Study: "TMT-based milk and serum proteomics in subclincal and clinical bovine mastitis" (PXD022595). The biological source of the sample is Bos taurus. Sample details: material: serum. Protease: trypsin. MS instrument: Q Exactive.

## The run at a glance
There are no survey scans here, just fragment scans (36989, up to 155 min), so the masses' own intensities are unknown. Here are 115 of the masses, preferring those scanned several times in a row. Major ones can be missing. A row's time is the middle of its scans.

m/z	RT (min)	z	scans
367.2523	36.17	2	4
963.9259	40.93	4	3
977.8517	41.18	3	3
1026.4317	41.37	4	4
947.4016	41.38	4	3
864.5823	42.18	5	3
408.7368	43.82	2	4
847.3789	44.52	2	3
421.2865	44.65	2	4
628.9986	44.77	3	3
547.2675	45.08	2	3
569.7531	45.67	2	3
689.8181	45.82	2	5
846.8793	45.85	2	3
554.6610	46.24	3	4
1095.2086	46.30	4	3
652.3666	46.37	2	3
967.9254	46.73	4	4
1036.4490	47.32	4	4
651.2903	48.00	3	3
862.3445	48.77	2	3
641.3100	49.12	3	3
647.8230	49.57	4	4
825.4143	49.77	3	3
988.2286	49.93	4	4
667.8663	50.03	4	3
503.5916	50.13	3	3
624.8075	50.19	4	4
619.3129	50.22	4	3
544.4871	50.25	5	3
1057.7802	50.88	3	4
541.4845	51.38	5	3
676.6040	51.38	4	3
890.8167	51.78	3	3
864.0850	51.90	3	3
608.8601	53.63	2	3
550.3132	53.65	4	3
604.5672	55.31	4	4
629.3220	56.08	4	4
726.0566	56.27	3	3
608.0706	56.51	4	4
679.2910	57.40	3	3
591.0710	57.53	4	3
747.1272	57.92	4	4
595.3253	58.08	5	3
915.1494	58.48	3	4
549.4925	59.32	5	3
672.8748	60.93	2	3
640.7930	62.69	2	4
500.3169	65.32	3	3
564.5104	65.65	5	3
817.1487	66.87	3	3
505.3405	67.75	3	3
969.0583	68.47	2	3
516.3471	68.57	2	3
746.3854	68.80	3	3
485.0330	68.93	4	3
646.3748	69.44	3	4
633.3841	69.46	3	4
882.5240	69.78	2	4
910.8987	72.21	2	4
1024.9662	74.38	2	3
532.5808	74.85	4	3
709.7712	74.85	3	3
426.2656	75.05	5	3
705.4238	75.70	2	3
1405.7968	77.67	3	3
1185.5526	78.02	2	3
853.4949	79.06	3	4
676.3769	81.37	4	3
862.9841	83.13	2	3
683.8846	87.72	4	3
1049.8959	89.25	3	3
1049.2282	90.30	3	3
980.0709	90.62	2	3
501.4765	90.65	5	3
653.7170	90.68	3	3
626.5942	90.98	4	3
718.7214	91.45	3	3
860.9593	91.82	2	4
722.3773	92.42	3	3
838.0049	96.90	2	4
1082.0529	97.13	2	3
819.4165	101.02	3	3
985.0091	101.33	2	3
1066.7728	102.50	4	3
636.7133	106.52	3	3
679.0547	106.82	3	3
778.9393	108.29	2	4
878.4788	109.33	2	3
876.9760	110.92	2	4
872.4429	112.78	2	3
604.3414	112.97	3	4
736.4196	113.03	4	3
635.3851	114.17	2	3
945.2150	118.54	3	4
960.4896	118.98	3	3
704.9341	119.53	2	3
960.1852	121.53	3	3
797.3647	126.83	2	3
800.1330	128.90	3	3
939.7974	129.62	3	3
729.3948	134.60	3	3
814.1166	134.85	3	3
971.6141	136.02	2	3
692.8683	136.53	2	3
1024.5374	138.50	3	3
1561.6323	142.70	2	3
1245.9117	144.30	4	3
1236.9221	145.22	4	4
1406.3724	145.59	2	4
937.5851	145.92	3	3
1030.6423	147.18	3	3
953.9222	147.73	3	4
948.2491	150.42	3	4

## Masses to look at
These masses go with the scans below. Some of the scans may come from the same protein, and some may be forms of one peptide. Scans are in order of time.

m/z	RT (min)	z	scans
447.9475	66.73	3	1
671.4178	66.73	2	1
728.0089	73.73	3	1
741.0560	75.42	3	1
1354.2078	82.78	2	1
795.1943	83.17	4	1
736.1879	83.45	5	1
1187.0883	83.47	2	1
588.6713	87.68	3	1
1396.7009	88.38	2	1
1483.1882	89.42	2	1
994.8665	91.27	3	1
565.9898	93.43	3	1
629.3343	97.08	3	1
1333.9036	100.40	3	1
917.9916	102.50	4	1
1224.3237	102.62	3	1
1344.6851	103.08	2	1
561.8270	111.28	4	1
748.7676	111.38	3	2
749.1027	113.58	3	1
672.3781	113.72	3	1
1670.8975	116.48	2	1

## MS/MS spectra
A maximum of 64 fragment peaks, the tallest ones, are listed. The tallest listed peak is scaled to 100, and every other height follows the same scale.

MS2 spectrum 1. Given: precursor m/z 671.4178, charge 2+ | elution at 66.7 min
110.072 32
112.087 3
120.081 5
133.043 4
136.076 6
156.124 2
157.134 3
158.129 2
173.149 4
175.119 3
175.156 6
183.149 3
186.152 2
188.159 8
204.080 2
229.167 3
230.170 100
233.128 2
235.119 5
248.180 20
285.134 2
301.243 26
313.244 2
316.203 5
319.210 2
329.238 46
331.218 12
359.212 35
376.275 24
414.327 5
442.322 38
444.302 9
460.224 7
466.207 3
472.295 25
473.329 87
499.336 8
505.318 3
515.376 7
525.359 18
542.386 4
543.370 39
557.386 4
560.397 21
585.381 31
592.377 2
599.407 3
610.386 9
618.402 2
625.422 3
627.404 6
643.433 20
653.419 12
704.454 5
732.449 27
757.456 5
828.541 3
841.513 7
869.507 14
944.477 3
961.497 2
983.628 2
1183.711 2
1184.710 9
Likeliest peptide: [TMT6plex]-EILFHPK[TMT6plex]
Probability: 99%
Fragment matches: imm(H) at 110.072, imm(F) at 120.081, intact tag at 230.170, a1 at 331.218, b1 at 359.212, y1 at 376.275, a2 at 444.302, b2 at 472.295, y2 at 473.329, a3 at 557.386, b3 at 585.381, y3-18 at 592.377, y3 at 610.386, a4 at 704.454, b4 at 732.449, y4 at 757.456, a5 at 841.513, b5 at 869.507, y6 at 983.628

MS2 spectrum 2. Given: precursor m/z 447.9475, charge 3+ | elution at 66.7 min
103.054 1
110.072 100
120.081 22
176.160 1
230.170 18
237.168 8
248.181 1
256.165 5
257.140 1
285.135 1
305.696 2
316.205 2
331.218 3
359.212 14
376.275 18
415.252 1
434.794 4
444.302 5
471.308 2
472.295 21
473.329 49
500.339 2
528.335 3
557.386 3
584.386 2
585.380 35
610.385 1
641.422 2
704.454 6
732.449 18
The same neutral mass as scan 1, at another charge and at about the same time. Recurring here: scan 1's b1, b2, b3, b4, y1, y2 and y3.
Likeliest peptide: [TMT6plex]-EILFHPK[TMT6plex]
Probability: 99%
Fragment matches: imm(H) at 110.072, imm(F) at 120.081, intact tag at 230.170, y2(2+) at 237.168, internal-FH-28 at 257.140, internal-FH at 285.135, y3(2+) at 305.696, a1 at 331.218, b1 at 359.212, y1 at 376.275, a2 at 444.302, b2 at 472.295, y2 at 473.329, a3 at 557.386, b3 at 585.380, y3 at 610.385, a4 at 704.454, b4 at 732.449

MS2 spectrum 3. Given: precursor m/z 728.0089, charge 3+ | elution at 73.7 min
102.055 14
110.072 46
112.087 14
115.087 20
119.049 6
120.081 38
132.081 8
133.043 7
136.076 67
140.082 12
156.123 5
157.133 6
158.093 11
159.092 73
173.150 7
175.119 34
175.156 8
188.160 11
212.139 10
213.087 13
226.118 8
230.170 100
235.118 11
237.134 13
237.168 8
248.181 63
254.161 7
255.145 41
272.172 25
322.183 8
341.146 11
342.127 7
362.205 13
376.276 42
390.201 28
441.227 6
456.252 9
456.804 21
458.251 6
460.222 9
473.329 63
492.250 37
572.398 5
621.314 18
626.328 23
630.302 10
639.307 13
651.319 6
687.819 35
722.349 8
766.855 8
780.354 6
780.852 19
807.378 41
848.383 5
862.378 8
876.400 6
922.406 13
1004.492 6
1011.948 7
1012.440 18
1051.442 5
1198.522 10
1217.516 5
Likeliest peptide: [TMT6plex]-C[Carbamidomethyl]PRPQDFEN[Deamidated]GEYWPR selected as M+1
Probability: 90%
Fragment matches: imm(E) at 102.055, imm(R-17) at 112.087, imm(F) at 120.081, imm(C(cam)) at 133.043, imm(Y) at 136.076, y1-17 at 158.093, imm(W) at 159.092, y1 at 175.119, internal-PQ at 226.118, intact tag at 230.170, y2-18 at 254.161, y2-17 at 255.145, y2 at 272.172, b3(2+) at 322.183, internal-PQD at 341.146, a1 at 362.205, b1 at 390.201, y3-17 at 441.227, y3 at 458.251, b6(2+) at 492.250, y4 at 621.314, b3-17 at 626.328, b8(2+) at 630.302, b9(2+) at 687.819, b11(2+) at 780.852, y6 at 807.378, b12(2+) at 862.378, y7 at 922.406, y8 at 1051.442, y9 at 1198.522

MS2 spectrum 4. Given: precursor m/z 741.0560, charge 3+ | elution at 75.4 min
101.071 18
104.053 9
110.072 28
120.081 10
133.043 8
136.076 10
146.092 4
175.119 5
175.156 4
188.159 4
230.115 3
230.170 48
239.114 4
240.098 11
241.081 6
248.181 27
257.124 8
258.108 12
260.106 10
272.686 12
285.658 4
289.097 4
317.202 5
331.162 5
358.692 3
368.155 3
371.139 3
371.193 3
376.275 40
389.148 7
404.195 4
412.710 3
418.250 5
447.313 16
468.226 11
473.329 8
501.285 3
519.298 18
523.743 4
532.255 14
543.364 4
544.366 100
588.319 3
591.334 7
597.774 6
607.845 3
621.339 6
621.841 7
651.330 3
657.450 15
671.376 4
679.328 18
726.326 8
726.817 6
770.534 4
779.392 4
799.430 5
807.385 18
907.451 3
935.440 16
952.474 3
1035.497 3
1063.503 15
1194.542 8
Likeliest peptide: [TMT6plex]-STTC[Carbamidomethyl]QQQMQELLPAK[TMT6plex]
Probability: 90%
Fragment matches: imm(Q) at 101.071, imm(M) at 104.053, imm(C(cam)) at 133.043, internal-QE-28 at 230.115, intact tag at 230.170, internal-QE-18 at 240.098, internal-QQ at 257.124, internal-QE at 258.108, internal-QM at 260.106, y3(2+) at 272.686, internal-C[Carbamidomethyl]Q at 289.097, b1 at 317.202, internal-MQE-18 at 371.139, internal-QEL at 371.193, y1 at 376.275, internal-MQE at 389.148, b2 at 418.250, y2 at 447.313, b3-18 at 501.285, b3 at 519.298, y3 at 544.366, a4 at 651.330, y4 at 657.450, b4 at 679.328, y5 at 770.534, a5 at 779.392, b5 at 807.385, a6 at 907.451, b6 at 935.440, b7 at 1063.503, b8 at 1194.542

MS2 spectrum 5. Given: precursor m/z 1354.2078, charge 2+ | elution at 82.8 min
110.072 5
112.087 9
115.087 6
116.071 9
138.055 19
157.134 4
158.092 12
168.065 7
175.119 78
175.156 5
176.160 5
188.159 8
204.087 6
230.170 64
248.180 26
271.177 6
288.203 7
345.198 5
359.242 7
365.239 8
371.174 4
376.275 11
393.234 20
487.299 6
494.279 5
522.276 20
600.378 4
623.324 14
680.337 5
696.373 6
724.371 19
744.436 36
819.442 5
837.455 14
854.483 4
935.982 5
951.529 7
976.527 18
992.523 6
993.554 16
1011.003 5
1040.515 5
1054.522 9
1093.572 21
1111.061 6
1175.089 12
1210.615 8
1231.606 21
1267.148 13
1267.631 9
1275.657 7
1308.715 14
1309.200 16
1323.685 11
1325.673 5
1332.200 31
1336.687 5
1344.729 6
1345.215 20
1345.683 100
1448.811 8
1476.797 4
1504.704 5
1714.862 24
Likeliest peptide: [TMT6plex]-YETTIRPIC[Carbamidomethyl]LPC[Carbamidomethyl]TEGSIQALR
Probability: 99%
Fragment matches: imm(R-17) at 112.087, y1-17 at 158.092, y1 at 175.119, intact tag at 230.170, y2-17 at 271.177, y2 at 288.203, y3 at 359.242, a1 at 365.239, internal-PIC[Carbamidomethyl] at 371.174, b1 at 393.234, y4 at 487.299, a2 at 494.279, b2 at 522.276, y5 at 600.378, b3 at 623.324, a4 at 696.373, b4 at 724.371, y7 at 744.436, b5-18 at 819.442, b5 at 837.455, y16(2+) at 935.982, b6-17 at 976.527, y17(2+) at 992.523, b6 at 993.554, b15(2+) at 1011.003, b16(2+) at 1054.522, y19(2+) at 1093.572, b17(2+) at 1111.061, b18(2+) at 1175.089, b19(2+) at 1210.615, y11 at 1231.606, b20(2+) at 1267.148, precursor-18(2+) at 1345.215, precursor-17(2+) at 1345.683, a10 at 1448.811, b10 at 1476.797, y15 at 1714.862

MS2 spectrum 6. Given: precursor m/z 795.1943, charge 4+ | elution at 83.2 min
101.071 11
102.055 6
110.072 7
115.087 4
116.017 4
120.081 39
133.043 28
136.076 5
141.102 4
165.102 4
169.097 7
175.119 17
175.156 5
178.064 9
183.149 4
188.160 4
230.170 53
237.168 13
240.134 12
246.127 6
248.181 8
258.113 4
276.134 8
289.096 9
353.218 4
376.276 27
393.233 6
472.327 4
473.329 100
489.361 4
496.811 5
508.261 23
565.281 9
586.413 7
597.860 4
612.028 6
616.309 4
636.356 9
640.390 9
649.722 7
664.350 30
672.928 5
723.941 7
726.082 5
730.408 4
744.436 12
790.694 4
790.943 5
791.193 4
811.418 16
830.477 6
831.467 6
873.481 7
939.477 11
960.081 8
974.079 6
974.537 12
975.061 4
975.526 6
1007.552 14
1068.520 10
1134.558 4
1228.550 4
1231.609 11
Compared with scan 5, the neutral mass is about 470.35 Da heavier. Recurring here: scan 5's y1, y7 and y11.
Likeliest peptide: [TMT6plex]-LK[TMT6plex]YETTIRPIC[Carbamidomethyl]LPC[Carbamidomethyl]TEGSIQALR
Probability: 90%
Fragment matches: imm(Q) at 101.071, imm(E) at 102.055, imm(C(cam)) at 133.043, imm(Y) at 136.076, y1 at 175.119, intact tag at 230.170, b4(2+) at 496.811, b6(2+) at 597.860, b11(3+) at 612.028, y11(2+) at 616.309, b12(3+) at 649.722, b8-17(2+) at 723.941, y7 at 744.436, precursor-18(4+) at 790.694, precursor-17(4+) at 790.943, precursor-17(4+) M+1 at 791.193, y8 at 873.481, b12(2+) at 974.079, y10 at 1134.558, y11 at 1231.609

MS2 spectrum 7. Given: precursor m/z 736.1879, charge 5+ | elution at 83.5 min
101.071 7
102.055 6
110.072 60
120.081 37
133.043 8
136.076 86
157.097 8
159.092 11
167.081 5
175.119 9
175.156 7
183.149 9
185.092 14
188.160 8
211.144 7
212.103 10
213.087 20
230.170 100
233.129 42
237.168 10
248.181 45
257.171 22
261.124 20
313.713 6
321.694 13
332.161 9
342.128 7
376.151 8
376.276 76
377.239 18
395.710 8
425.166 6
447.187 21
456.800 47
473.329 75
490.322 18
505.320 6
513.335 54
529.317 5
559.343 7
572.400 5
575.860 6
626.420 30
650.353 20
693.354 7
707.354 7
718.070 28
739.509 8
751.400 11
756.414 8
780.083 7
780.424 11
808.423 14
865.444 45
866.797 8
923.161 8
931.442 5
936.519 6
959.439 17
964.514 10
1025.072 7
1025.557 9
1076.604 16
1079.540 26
Likeliest peptide: [TMT6plex]-FLC[Carbamidomethyl]TGGVDPYADPNTC[Carbamidomethyl]K[TMT6plex]GDSGGPLIIHK[TMT6plex]
Probability: 99%
Fragment matches: imm(H) at 110.072, imm(F) at 120.081, imm(C(cam)) at 133.043, imm(Y) at 136.076, internal-GV at 157.097, internal-PL-28 at 183.149, internal-DP-28 at 185.092, internal-PL at 211.144, internal-PN at 212.103, internal-DP at 213.087, intact tag at 230.170, internal-PY-28 at 233.129, y2(2+) at 257.171, internal-PY at 261.124, y3(2+) at 313.713, internal-PYA at 332.161, internal-DPY at 376.151, y1 at 376.276, b1 at 377.239, internal-DPYA at 447.187, b2 at 490.322, y2 at 513.335, y9(2+) at 575.860, y3 at 626.420, b3 at 650.353, y16(3+) at 718.070, y4 at 739.509, b4 at 751.400, y17(3+) at 756.414, a5 at 780.424, b5 at 808.423, b6 at 865.444, y20(3+) at 866.797, a7 at 936.519, b7 at 964.514, y16(2+) at 1076.604, b8 at 1079.540

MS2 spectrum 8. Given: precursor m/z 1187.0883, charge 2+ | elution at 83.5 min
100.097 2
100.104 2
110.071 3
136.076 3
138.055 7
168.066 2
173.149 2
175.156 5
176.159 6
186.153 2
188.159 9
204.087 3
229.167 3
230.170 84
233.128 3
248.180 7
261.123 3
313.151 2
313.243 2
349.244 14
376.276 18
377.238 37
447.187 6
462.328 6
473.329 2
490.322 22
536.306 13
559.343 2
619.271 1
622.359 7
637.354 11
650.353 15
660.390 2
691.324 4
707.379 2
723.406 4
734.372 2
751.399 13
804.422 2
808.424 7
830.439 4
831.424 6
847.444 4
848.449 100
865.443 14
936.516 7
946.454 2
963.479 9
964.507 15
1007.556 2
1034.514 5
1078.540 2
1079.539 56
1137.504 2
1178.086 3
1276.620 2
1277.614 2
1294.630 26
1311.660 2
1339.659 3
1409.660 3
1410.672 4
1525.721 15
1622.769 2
Relative to scan 7, the neutral mass is about 1303.74 Da lighter. Recurring here: that scan's b2, b3, b4, b5, b6, b7, b8 and y1.
Likeliest peptide: [TMT6plex]-FLC[Carbamidomethyl]TGGVDPYADPNTC[Carbamidomethyl]K[TMT6plex]
Probability: 99%
Fragment matches: imm(Y) at 136.076, intact tag at 230.170, internal-PY-28 at 233.128, internal-PY at 261.123, internal-PNT at 313.151, a1 at 349.244, y1 at 376.276, b1 at 377.238, internal-DPYA at 447.187, a2 at 462.328, b2 at 490.322, y2 at 536.306, a3 at 622.359, y3 at 637.354, b3 at 650.353, a4 at 723.406, y4-17 at 734.372, b4 at 751.399, b5 at 808.424, y5-18 at 830.439, y5-17 at 831.424, y5 at 848.449, b6 at 865.443, a7 at 936.516, y6-17 at 946.454, y6 at 963.479, b7 at 964.507, y7 at 1034.514, b8 at 1079.539, precursor-18(2+) at 1178.086, y9-18 at 1276.620, y9-17 at 1277.614, y9 at 1294.630, a10 at 1311.660, b10 at 1339.659, y10 at 1409.660, y10 M+1 at 1410.672, b12 at 1525.721, b13 at 1622.769

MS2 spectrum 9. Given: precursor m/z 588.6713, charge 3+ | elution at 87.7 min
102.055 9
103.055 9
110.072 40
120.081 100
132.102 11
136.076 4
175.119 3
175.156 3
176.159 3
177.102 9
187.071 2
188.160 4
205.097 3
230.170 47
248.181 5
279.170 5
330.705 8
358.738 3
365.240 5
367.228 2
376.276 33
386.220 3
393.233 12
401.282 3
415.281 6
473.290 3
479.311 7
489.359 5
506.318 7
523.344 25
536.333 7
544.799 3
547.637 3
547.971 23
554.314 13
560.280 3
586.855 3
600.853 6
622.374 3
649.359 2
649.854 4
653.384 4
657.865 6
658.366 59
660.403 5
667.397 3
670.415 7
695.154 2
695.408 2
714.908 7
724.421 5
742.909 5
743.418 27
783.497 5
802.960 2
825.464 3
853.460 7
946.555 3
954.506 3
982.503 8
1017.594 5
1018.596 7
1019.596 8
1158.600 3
Likeliest peptide: [TMT6plex]-EK[TMT6plex]LQNEDLGFL
Probability: 99%
Fragment matches: imm(E) at 102.055, imm(F) at 120.081, y1 at 132.102, intact tag at 230.170, y2 at 279.170, b2(2+) at 358.738, b3(2+) at 415.281, b4(2+) at 479.311, b5(2+) at 536.333, b6(2+) at 600.853, b7-18(2+) at 649.359, b7-17(2+) at 649.854, b7(2+) at 658.366, b8(2+) at 714.908, b9(2+) at 743.418

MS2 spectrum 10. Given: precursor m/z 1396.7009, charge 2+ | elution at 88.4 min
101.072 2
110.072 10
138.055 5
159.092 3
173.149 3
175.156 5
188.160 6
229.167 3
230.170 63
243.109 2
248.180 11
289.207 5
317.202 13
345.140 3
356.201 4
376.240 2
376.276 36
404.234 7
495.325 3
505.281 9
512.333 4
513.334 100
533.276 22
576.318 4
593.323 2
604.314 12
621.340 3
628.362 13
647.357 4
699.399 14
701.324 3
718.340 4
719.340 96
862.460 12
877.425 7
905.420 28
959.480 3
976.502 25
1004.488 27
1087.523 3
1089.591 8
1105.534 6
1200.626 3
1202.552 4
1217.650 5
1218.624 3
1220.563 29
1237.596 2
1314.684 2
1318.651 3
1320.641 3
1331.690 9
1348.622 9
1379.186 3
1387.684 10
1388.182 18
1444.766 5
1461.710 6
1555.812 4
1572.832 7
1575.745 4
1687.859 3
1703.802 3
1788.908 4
Likeliest peptide: [TMT6plex]-SSEADWVTDQLNQINYADHK[TMT6plex]
Probability: 99%
Fragment matches: imm(Q) at 101.072, imm(H) at 110.072, imm(W) at 159.092, intact tag at 230.170, internal-NQ at 243.109, a1 at 289.207, b1 at 317.202, internal-TDQ at 345.140, a2 at 376.240, y1 at 376.276, b2 at 404.234, y2-18 at 495.325, a3 at 505.281, y2 at 513.334, b3 at 533.276, a4 at 576.318, b4 at 604.314, y3 at 628.362, y4 at 699.399, b5-18 at 701.324, b5 at 719.340, y5 at 862.460, a6 at 877.425, b6 at 905.420, y6-17 at 959.480, y6 at 976.502, b7 at 1004.488, b8-18 at 1087.523, y7 at 1089.591, b8 at 1105.534, y8-17 at 1200.626, b9-18 at 1202.552, y8 at 1217.650, b9 at 1220.563, y9 at 1331.690, b10 at 1348.622, precursor-18(2+) at 1387.684, precursor-17(2+) at 1388.182, y10 at 1444.766, b11 at 1461.710, y11-17 at 1555.812, y11 at 1572.832, b12 at 1575.745, y12 at 1687.859, b13 at 1703.802, y13 at 1788.908

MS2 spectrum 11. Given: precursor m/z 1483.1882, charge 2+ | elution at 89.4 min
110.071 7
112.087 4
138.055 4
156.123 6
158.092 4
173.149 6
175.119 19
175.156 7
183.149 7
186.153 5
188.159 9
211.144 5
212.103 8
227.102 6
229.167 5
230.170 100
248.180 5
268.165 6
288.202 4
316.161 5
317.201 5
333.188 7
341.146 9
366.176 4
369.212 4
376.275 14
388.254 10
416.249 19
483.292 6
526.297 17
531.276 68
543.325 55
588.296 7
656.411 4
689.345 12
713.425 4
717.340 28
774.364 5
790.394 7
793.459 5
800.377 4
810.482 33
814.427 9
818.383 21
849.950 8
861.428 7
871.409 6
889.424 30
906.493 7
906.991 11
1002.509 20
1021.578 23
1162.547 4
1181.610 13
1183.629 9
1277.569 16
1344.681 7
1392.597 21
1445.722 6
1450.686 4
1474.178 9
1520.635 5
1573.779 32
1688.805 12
Likeliest peptide: [TMT6plex]-WDGETAIC[Carbamidomethyl]DDGATYC[Carbamidomethyl]PNPGIPLGTR
Probability: 99%
Fragment matches: imm(R-17) at 112.087, y1-17 at 158.092, y1 at 175.119, internal-IP-28 at 183.149, internal-IP at 211.144, internal-PN at 212.103, intact tag at 230.170, internal-PGI at 268.165, y3-17 at 316.161, y3 at 333.188, internal-PNPG at 366.176, internal-PLGT at 369.212, a1 at 388.254, b1 at 416.249, y5-17 at 526.297, b2 at 531.276, y5 at 543.325, b3 at 588.296, y6 at 656.411, a4 at 689.345, y7 at 713.425, b4 at 717.340, a5 at 790.394, y8-17 at 793.459, b5-18 at 800.377, y8 at 810.482, b5 at 818.383, a6 at 861.428, b6-18 at 871.409, b6 at 889.424, b7 at 1002.509, y10 at 1021.578, b8 at 1162.547, y11 at 1181.610, b9 at 1277.569, y12 at 1344.681, b10 at 1392.597, y13 at 1445.722, precursor-18(2+) at 1474.178, y15 at 1573.779, y16 at 1688.805

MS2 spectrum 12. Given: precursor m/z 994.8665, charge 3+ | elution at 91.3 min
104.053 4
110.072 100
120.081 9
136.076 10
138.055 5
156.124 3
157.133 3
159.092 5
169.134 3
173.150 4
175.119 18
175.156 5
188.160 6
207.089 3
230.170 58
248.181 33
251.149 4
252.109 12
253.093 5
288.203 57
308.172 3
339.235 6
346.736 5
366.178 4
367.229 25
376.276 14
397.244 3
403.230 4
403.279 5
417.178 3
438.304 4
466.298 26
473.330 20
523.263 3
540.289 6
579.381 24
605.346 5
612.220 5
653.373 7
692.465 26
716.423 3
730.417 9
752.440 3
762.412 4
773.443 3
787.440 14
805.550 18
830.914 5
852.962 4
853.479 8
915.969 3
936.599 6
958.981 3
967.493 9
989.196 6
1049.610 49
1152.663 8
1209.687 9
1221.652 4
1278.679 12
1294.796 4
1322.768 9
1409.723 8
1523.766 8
Likeliest peptide: [TMT6plex]-HVIIIMTDGLHNMGGDPVTVIHDIR
Probability: 99%
Fragment matches: imm(M) at 104.053, imm(H) at 110.072, y1 at 175.119, intact tag at 230.170, internal-LH at 251.149, internal-HN at 252.109, internal-HD at 253.093, y2 at 288.203, internal-GLH at 308.172, a1 at 339.235, b4(2+) at 346.736, internal-IHD at 366.178, b1 at 367.229, internal-PVTV at 397.244, y3 at 403.230, b5(2+) at 403.279, a2 at 438.304, b2 at 466.298, y4-17 at 523.263, y4 at 540.289, b3 at 579.381, b9(2+) at 605.346, y5 at 653.373, b4 at 692.465, b11(2+) at 730.417, y6 at 752.440, b12(2+) at 787.440, b5 at 805.550, y15(2+) at 830.914, b13(2+) at 852.962, y17(2+) at 915.969, b6 at 936.599, b16-17(2+) at 958.981, b16(2+) at 967.493, precursor-17(3+) at 989.196, y9 at 1049.610, b8 at 1152.663, b9 at 1209.687, y11 at 1221.652, y12 at 1278.679, b10 at 1322.768, y13 at 1409.723, y14 at 1523.766

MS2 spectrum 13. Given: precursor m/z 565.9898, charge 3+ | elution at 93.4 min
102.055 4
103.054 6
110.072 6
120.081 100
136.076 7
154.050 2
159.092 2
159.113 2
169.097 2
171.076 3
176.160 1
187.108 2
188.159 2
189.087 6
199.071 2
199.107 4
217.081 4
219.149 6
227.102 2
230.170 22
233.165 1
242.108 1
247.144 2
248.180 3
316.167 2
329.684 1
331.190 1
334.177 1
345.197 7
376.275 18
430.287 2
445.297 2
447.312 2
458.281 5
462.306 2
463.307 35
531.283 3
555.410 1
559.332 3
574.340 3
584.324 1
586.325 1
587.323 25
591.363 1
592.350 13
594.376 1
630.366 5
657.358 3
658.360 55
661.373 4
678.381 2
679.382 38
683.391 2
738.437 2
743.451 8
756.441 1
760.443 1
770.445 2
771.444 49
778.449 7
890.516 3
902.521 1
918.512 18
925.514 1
Likeliest peptide: [TMT6plex]-DIEALFVSESK[TMT6plex]
Probability: 99%
Fragment matches: imm(E) at 102.055, imm(F) at 120.081, internal-VS-28 at 159.113, internal-VS-18 at 169.097, internal-VS at 187.108, internal-SE-28 at 189.087, internal-SE-18 at 199.071, internal-SE at 217.081, internal-FV-28 at 219.149, intact tag at 230.170, internal-FV at 247.144, internal-FVS-18 at 316.167, y4-18(2+) at 331.190, internal-FVS at 334.177, b1 at 345.197, y1 at 376.275, a2 at 430.287, y2-18 at 445.297, b2 at 458.281, y2 at 463.307, a3 at 559.332, y3-18 at 574.340, b3 at 587.323, y3 at 592.350, a4 at 630.366, b4 at 658.360, y4-18 at 661.373, y4 at 679.382, a5 at 743.451, y5-18 at 760.443, b5 at 771.444, y5 at 778.449, a6 at 890.516, b6 at 918.512, y6 at 925.514

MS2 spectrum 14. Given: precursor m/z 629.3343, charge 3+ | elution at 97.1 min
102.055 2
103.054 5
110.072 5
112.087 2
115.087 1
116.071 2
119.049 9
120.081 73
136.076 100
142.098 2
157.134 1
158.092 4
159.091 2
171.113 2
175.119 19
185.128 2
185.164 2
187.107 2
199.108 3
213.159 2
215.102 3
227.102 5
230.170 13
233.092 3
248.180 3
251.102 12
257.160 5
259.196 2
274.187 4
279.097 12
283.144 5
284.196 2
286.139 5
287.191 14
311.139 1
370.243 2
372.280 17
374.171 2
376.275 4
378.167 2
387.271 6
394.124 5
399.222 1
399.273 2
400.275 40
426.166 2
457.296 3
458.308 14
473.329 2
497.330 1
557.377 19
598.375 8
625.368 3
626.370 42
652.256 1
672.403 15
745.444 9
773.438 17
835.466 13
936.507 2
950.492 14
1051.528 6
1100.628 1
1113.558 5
Likeliest peptide: [TMT6plex]-GIPEFYDYDVALVR
Probability: 99%
Fragment matches: imm(E) at 102.055, imm(R-17) at 112.087, imm(F) at 120.081, imm(Y) at 136.076, internal-AL-28 at 157.134, y1-17 at 158.092, internal-VA at 171.113, y1 at 175.119, internal-AL at 185.128, internal-LV-28 at 185.164, internal-DV-28 at 187.107, internal-PE-28 at 199.108, internal-LV at 213.159, internal-DV at 215.102, internal-PE at 227.102, intact tag at 230.170, internal-YD-28 at 251.102, y2-17 at 257.160, a1 at 259.196, y2 at 274.187, internal-YD at 279.097, internal-FY-28 at 283.144, internal-VAL at 284.196, internal-DVA at 286.139, b1 at 287.191, internal-FY at 311.139, y3-17 at 370.243, a2 at 372.280, internal-PEF at 374.171, internal-YDV at 378.167, y3 at 387.271, internal-DYD at 394.124, internal-DVAL at 399.222, b2 at 400.275, internal-FYD at 426.166, y4 at 458.308, b3 at 497.330, y5 at 557.377, a4 at 598.375, b4 at 626.370, internal-PEFYD at 652.256, y6 at 672.403, a5 at 745.444, b5 at 773.438, y7 at 835.466, b6 at 936.507, y8 at 950.492, b7 at 1051.528, y9 at 1113.558

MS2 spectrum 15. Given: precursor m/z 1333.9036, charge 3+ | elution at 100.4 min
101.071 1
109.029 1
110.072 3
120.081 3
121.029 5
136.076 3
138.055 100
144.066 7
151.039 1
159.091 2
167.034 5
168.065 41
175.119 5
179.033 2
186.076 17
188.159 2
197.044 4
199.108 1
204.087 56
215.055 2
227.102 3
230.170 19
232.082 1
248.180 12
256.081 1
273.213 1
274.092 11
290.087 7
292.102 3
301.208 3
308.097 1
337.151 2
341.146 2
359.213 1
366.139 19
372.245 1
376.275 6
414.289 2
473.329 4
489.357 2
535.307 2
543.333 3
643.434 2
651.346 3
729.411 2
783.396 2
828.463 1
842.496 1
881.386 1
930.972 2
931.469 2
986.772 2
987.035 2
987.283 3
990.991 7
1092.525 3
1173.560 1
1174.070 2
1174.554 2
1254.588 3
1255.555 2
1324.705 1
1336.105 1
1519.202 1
Likeliest peptide: [TMT6plex]-AAYYNLSDEISFR plus an N-glycan near 2222 Da; its composition is open
Probability: 90%
Fragment matches: imm(F) at 120.081, imm(Y) at 136.076, HexNAc fragment at 138.055, HexNAc fragment at 144.066, HexNAc-2H2O at 168.065, y1 at 175.119, HexNAc-H2O at 186.076, HexNAc at 204.087, intact tag at 230.170, a1 at 273.213, NeuAc-H2O at 274.092, NeuAc at 292.102, b1 at 301.208, HexHexNAc at 366.139, b2 at 372.245, b3 at 535.307, y5 at 651.346, Y1(2+) at 990.991, Y2(2+) at 1092.525, Y3(2+) at 1173.560, Y3(2+) M+1 at 1174.070, Y4(2+) at 1254.588

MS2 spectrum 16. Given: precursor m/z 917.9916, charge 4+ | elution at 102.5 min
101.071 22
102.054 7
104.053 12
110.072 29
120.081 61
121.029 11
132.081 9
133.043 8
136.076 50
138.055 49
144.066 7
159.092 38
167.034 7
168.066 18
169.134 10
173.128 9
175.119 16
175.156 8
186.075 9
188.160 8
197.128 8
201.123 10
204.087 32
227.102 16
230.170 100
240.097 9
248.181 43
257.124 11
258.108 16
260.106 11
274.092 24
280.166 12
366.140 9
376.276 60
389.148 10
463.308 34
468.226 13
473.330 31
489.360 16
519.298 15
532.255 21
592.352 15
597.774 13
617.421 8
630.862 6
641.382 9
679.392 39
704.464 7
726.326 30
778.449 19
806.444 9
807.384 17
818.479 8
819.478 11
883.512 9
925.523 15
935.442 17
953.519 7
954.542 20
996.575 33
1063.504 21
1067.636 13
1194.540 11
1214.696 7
Against scan 4, this peptide measures about 1447.79 Da heavier. Recurring here: that scan's b3, b5, b6, b7, b8 and y1. Shifted by that mass, divided by the ion's charge: that scan's y3(2+) to 996.575 (y14(2+) here).
Likeliest peptide: [TMT6plex]-STTC[Carbamidomethyl]QQQMQELLPAK[TMT6plex]DIEALFVSESK[TMT6plex]
Probability: 90%
Fragment matches: imm(Q) at 101.071, imm(E) at 102.054, imm(M) at 104.053, imm(F) at 120.081, imm(C(cam)) at 133.043, intact tag at 230.170, y1 at 376.276, internal-MQE at 389.148, y2 at 463.308, b3 at 519.298, y3 at 592.352, internal-PAK[TMT6plex]D at 641.382, y4 at 679.392, y5 at 778.449, b5 at 807.384, internal-PAK[TMT6plex]DIE at 883.512, y6 at 925.523, b6 at 935.442, y14(2+) at 996.575, b7 at 1063.504, b8 at 1194.540

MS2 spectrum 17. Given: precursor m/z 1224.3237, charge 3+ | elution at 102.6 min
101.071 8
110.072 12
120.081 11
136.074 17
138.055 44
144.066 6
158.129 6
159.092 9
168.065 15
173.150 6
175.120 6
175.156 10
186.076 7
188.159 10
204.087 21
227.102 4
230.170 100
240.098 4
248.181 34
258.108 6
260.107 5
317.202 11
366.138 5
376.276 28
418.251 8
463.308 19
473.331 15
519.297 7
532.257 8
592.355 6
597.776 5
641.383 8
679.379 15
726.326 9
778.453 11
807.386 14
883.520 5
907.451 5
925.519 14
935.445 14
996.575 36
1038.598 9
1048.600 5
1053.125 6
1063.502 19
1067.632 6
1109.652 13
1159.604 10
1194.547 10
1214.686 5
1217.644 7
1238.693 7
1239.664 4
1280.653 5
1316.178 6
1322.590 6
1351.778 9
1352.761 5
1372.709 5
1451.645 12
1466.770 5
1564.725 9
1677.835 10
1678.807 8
Likeliest peptide: [TMT6plex]-STTC[Carbamidomethyl]QQQMQELLPAK[TMT6plex]DIEALFVSESK[TMT6plex] selected as M+2
Probability: 99%
Fragment matches: imm(Q) at 101.071, imm(F) at 120.081, intact tag at 230.170, internal-QE-18 at 240.098, internal-QE at 258.108, internal-QM at 260.107, b1 at 317.202, y1 at 376.276, b2 at 418.251, y2 at 463.308, b3 at 519.297, y3 at 592.355, internal-PAK[TMT6plex]D at 641.383, y4 at 679.379, y5 at 778.453, b5 at 807.386, a6 at 907.451, y6 at 925.519, b6 at 935.445, y14(2+) at 996.575, y7 at 1038.598, y15(2+) at 1053.125, b7 at 1063.502, y8 at 1109.652, b16(2+) at 1159.604, b8 at 1194.547, precursor-18(3+) at 1217.644, y9 at 1238.693, b18(2+) at 1280.653, b19(2+) at 1316.178, b9 at 1322.590, y10 at 1351.778, b20(2+) at 1372.709, b10 at 1451.645, y11 at 1466.770, b11 at 1564.725, b12 at 1677.835

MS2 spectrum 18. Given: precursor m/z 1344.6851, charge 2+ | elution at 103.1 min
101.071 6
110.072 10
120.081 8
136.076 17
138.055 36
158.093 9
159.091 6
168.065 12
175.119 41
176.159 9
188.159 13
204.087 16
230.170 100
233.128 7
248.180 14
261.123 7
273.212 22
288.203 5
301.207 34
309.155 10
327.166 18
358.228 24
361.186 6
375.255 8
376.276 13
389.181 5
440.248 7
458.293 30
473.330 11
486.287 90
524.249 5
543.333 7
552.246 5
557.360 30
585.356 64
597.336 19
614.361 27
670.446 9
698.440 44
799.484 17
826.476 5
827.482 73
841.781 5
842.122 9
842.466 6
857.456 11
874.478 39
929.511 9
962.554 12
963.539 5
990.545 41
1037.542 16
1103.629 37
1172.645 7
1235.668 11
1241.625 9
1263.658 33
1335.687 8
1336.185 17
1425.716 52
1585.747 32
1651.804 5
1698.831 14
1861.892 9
Likeliest peptide: [TMT6plex]-AGQVLEYLC[Carbamidomethyl]PSGFYPYPTQIR
Probability: 99%
Fragment matches: imm(Q) at 101.071, imm(F) at 120.081, imm(Y) at 136.076, y1-17 at 158.093, y1 at 175.119, intact tag at 230.170, internal-YP-28 at 233.128, internal-YP at 261.123, a1 at 273.212, y2 at 288.203, b1 at 301.207, internal-PTQ-18 at 309.155, internal-PTQ at 327.166, b2 at 358.228, internal-PSGF at 389.181, internal-PTQI at 440.248, a3 at 458.293, b3 at 486.287, internal-PSGFY at 552.246, a4 at 557.360, b4 at 585.356, y5-17 at 597.336, y5 at 614.361, a5 at 670.446, b5 at 698.440, a6 at 799.484, b6 at 827.482, y7-17 at 857.456, y7 at 874.478, a7 at 962.554, b7 at 990.545, y8 at 1037.542, b8 at 1103.629, a9 at 1235.668, y10 at 1241.625, b9 at 1263.658, precursor-18(2+) at 1335.687, precursor-17(2+) at 1336.185, y12 at 1425.716, y13 at 1585.747, y14 at 1698.831, y15 at 1861.892

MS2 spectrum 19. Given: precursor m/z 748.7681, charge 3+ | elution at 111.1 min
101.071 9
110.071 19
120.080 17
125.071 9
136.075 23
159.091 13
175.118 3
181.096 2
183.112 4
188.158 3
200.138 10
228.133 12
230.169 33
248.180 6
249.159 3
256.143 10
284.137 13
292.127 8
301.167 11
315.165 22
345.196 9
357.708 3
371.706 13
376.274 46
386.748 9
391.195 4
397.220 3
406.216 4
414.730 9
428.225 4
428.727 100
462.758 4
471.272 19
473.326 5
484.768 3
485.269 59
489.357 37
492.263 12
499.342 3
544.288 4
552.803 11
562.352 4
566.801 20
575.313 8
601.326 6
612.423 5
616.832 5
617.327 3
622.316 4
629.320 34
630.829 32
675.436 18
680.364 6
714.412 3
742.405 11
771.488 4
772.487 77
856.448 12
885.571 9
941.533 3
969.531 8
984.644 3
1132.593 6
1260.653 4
Likeliest peptide: [TMT6plex]-DFHINLYQVLPWLK[TMT6plex]
Probability: 99%
Fragment matches: imm(Q) at 101.071, imm(H) at 110.071, imm(F) at 120.080, imm(Y) at 136.075, imm(W) at 159.091, internal-IN-28 at 200.138, internal-IN at 228.133, intact tag at 230.169, internal-PW-28 at 256.143, internal-PW at 284.137, internal-YQ at 292.127, b3(2+) at 315.165, b1 at 345.196, b4(2+) at 371.706, y1 at 376.274, y4(2+) at 386.748, internal-NLY at 391.195, internal-LPW at 397.220, b5(2+) at 428.727, b6(2+) at 485.269, y2 at 489.357, b2 at 492.263, b7(2+) at 566.801, a3 at 601.326, b8-17(2+) at 622.316, b3 at 629.320, b8(2+) at 630.829, y3 at 675.436, b9(2+) at 680.364, a4 at 714.412, b4 at 742.405, y4 at 772.487, b5 at 856.448, y5 at 885.571, a6 at 941.533, b6 at 969.531, y6 at 984.644, b7 at 1132.593, b8 at 1260.653

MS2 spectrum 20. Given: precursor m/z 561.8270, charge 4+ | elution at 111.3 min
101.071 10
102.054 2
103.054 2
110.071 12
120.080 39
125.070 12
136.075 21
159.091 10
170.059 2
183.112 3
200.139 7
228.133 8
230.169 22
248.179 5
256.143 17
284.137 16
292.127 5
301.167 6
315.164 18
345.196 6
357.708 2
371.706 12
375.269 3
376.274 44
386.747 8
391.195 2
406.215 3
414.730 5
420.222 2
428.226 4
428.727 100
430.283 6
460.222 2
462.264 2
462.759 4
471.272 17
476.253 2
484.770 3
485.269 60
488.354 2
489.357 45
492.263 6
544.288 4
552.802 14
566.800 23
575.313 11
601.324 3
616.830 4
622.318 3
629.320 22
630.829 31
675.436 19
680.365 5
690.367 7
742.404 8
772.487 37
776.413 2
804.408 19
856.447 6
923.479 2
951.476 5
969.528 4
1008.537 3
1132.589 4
The same neutral mass as scan 19, at another charge and at about the same time. The peaks in common include scan 19's b7(2+), b8(2+), b9(2+), y1, y2, y3, y4 and y4(2+).
Likeliest peptide: [TMT6plex]-DFHINLYQVLPWLK[TMT6plex]
Probability: 99%
Fragment matches: imm(Q) at 101.071, imm(H) at 110.071, imm(F) at 120.080, imm(Y) at 136.075, imm(W) at 159.091, internal-IN-28 at 200.139, internal-IN at 228.133, intact tag at 230.169, internal-PW-28 at 256.143, internal-PW at 284.137, internal-YQ at 292.127, b3(2+) at 315.164, b1 at 345.196, b4(2+) at 371.706, y1 at 376.274, y4(2+) at 386.747, internal-NLY at 391.195, b5(2+) at 428.727, b6(2+) at 485.269, y2 at 489.357, b2 at 492.263, b7(2+) at 566.800, a3 at 601.324, b8-17(2+) at 622.318, b3 at 629.320, b8(2+) at 630.829, y3 at 675.436, b9(2+) at 680.365, b4 at 742.404, y4 at 772.487, b5 at 856.447, b6 at 969.528, b7 at 1132.589

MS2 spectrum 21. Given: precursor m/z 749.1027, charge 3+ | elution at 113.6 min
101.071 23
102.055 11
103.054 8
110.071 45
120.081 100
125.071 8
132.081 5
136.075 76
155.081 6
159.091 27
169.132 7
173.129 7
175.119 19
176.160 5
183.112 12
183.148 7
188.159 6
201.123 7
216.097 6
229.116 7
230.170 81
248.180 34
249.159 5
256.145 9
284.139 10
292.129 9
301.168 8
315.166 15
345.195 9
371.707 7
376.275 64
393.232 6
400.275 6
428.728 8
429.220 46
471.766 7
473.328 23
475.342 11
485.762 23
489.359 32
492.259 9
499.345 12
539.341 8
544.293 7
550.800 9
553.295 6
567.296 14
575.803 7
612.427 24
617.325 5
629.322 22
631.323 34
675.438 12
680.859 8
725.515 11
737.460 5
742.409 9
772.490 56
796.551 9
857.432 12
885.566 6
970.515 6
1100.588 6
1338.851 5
Compared with scan 19, the neutral mass is about 1.00 Da heavier. Recurring here: that scan's b3(2+), b4, b4(2+), y1, y2, y3, y4 and y5. Moved by the same mass, divided by the ion's charge: that scan's b5 to 857.432, b5(2+) to 429.220, b6 to 970.515, b6(2+) to 485.762, b7(2+) to 567.296.
Likeliest peptide: [TMT6plex]-DFHIN[Deamidated]LYQVLPWLK[TMT6plex]
Probability: 90%
Fragment matches: imm(Q) at 101.071, imm(H) at 110.071, imm(F) at 120.081, imm(Y) at 136.075, imm(W) at 159.091, internal-IN[Deamidated]-28 at 201.123, internal-IN[Deamidated] at 229.116, intact tag at 230.170, internal-PW-28 at 256.145, internal-PW at 284.139, internal-YQ at 292.129, b3(2+) at 315.166, b1 at 345.195, b4(2+) at 371.707, y1 at 376.275, b5(2+) at 429.220, b6(2+) at 485.762, y2 at 489.359, b2 at 492.259, b7(2+) at 567.296, b3 at 629.322, b8(2+) at 631.323, y3 at 675.438, b9(2+) at 680.859, b4 at 742.409, y4 at 772.490, b5 at 857.432, y5 at 885.566, b6 at 970.515

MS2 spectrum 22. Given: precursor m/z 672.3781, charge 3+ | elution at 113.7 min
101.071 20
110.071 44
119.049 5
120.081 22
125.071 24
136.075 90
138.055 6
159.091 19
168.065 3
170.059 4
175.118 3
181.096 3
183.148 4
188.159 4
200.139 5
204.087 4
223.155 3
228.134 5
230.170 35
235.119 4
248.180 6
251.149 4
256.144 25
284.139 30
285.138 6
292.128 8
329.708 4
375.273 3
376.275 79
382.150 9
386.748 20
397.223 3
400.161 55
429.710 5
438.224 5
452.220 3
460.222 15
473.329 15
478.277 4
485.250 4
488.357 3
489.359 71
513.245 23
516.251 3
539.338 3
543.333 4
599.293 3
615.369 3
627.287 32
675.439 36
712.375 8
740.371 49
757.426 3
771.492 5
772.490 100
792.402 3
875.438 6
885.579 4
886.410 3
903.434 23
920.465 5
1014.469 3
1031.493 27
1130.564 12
Compared with scan 20, the neutral mass is about 229.17 Da lighter. Shared peaks include scan 20's y1, y2, y3, y4 and y4(2+). Moved by the same mass: that scan's b3 to 400.161, b4 to 513.245, b5 to 627.287, b6 to 740.371, b7 to 903.434.
Likeliest peptide: DFHINLYQVLPWLK[TMT6plex]
Probability: 99%
Fragment matches: imm(Q) at 101.071, imm(H) at 110.071, imm(F) at 120.081, imm(Y) at 136.075, imm(W) at 159.091, internal-IN-28 at 200.139, internal-HI-28 at 223.155, internal-IN at 228.134, intact tag at 230.170, internal-HI at 251.149, internal-PW-28 at 256.144, internal-PW at 284.139, internal-YQ at 292.128, y3-17(2+) at 329.708, y1 at 376.275, b3-18 at 382.150, y4(2+) at 386.748, internal-LPW at 397.223, b3 at 400.161, b7(2+) at 452.220, internal-HINL at 478.277, a4 at 485.250, y2 at 489.359, b4 at 513.245, b8(2+) at 516.251, a5 at 599.293, b5 at 627.287, y3 at 675.439, a6 at 712.375, b6 at 740.371, y4 at 772.490, a7 at 875.438, y5 at 885.579, b7-17 at 886.410, b7 at 903.434, b8-17 at 1014.469, b8 at 1031.493, b9 at 1130.564

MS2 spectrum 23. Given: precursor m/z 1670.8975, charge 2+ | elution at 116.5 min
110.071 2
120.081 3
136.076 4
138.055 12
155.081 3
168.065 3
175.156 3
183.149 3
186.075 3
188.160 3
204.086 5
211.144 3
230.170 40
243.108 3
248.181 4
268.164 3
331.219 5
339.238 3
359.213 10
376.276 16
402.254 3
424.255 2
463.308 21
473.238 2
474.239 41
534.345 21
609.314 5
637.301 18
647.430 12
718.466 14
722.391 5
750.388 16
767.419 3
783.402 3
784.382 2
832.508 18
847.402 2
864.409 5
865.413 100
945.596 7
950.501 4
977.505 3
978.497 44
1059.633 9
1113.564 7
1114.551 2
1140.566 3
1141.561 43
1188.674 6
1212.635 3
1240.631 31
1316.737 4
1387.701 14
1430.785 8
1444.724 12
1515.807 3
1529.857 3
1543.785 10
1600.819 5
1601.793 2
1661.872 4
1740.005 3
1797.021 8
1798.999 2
Likeliest peptide: [TMT6plex]-EDYLDIYVFGVGPLVNQENINALASK[TMT6plex] selected as M+1
Probability: 99%
Fragment matches: imm(F) at 120.081, imm(Y) at 136.076, internal-GP at 155.081, internal-PL-28 at 183.149, internal-PL at 211.144, intact tag at 230.170, internal-NQ at 243.108, internal-GPL at 268.164, a1 at 331.219, b1 at 359.213, y1 at 376.276, internal-PLVN at 424.255, y2 at 463.308, b2 at 474.239, y3 at 534.345, a3 at 609.314, b3 at 637.301, y4 at 647.430, y5 at 718.466, a4 at 722.391, b4 at 750.388, y6 at 832.508, b5-18 at 847.402, b5 at 865.413, y7 at 945.596, a6 at 950.501, b6 at 978.497, y8 at 1059.633, a7 at 1113.564, b7 at 1141.561, y9 at 1188.674, a8 at 1212.635, b8 at 1240.631, y10 at 1316.737, b9 at 1387.701, y11 at 1430.785, b10 at 1444.724, y12 at 1529.857, b11 at 1543.785, b12 at 1600.819, precursor-17(2+) at 1661.872, y15 at 1797.021

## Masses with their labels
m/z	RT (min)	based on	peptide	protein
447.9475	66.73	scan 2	[TMT6plex]-EILFHPK[TMT6plex]	CFB
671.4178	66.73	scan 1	[TMT6plex]-EILFHPK[TMT6plex]	CFB
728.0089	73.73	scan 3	[TMT6plex]-C[Carbamidomethyl]PRPQDFEN[Deamidated]GEYWPR selected as M+1	CFB
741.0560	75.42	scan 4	[TMT6plex]-STTC[Carbamidomethyl]QQQMQELLPAK[TMT6plex]	CFB
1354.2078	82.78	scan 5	[TMT6plex]-YETTIRPIC[Carbamidomethyl]LPC[Carbamidomethyl]TEGSIQALR	CFB
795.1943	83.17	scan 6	[TMT6plex]-LK[TMT6plex]YETTIRPIC[Carbamidomethyl]LPC[Carbamidomethyl]TEGSIQALR	CFB
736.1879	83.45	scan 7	[TMT6plex]-FLC[Carbamidomethyl]TGGVDPYADPNTC[Carbamidomethyl]K[TMT6plex]GDSGGPLIIHK[TMT6plex]	CFB
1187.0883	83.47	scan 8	[TMT6plex]-FLC[Carbamidomethyl]TGGVDPYADPNTC[Carbamidomethyl]K[TMT6plex]	CFB
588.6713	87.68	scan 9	[TMT6plex]-EK[TMT6plex]LQNEDLGFL	CFB
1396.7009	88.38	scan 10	[TMT6plex]-SSEADWVTDQLNQINYADHK[TMT6plex]	CFB
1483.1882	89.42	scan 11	[TMT6plex]-WDGETAIC[Carbamidomethyl]DDGATYC[Carbamidomethyl]PNPGIPLGTR	CFB
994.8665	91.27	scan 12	[TMT6plex]-HVIIIMTDGLHNMGGDPVTVIHDIR	CFB
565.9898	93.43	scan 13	[TMT6plex]-DIEALFVSESK[TMT6plex]	CFB
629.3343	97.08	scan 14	[TMT6plex]-GIPEFYDYDVALVR	CFB
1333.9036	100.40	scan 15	[TMT6plex]-AAYYNLSDEISFR with an N-glycan of about 2222 Da, composition not settled	CFB
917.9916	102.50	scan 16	[TMT6plex]-STTC[Carbamidomethyl]QQQMQELLPAK[TMT6plex]DIEALFVSESK[TMT6plex]	CFB
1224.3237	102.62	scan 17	[TMT6plex]-STTC[Carbamidomethyl]QQQMQELLPAK[TMT6plex]DIEALFVSESK[TMT6plex] selected as M+2	CFB
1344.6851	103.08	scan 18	[TMT6plex]-AGQVLEYLC[Carbamidomethyl]PSGFYPYPTQIR	CFB
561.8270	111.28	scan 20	[TMT6plex]-DFHINLYQVLPWLK[TMT6plex]	CFB
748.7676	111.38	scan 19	[TMT6plex]-DFHINLYQVLPWLK[TMT6plex]	CFB
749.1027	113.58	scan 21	[TMT6plex]-DFHIN[Deamidated]LYQVLPWLK[TMT6plex]	CFB
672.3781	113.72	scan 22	DFHINLYQVLPWLK[TMT6plex]	CFB
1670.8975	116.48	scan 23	[TMT6plex]-EDYLDIYVFGVGPLVNQENINALASK[TMT6plex] selected as M+1	CFB

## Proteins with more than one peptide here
- Scans 1, 2, 3, 4, 5, 6, 7, 8, 9, 10, 11, 12, 13, 14, 15, 16, 17, 18, 19, 20, 21, 22 and 23: 18 peptides of Complement factor B (CFB, P81187). These scans cover residues 54-74, 103-130, 151-175, 329-348, 382-406, 420-445, 552-558, 568-581, 586-608, 612-637, 680-707 and 737-761 of its 761 residues.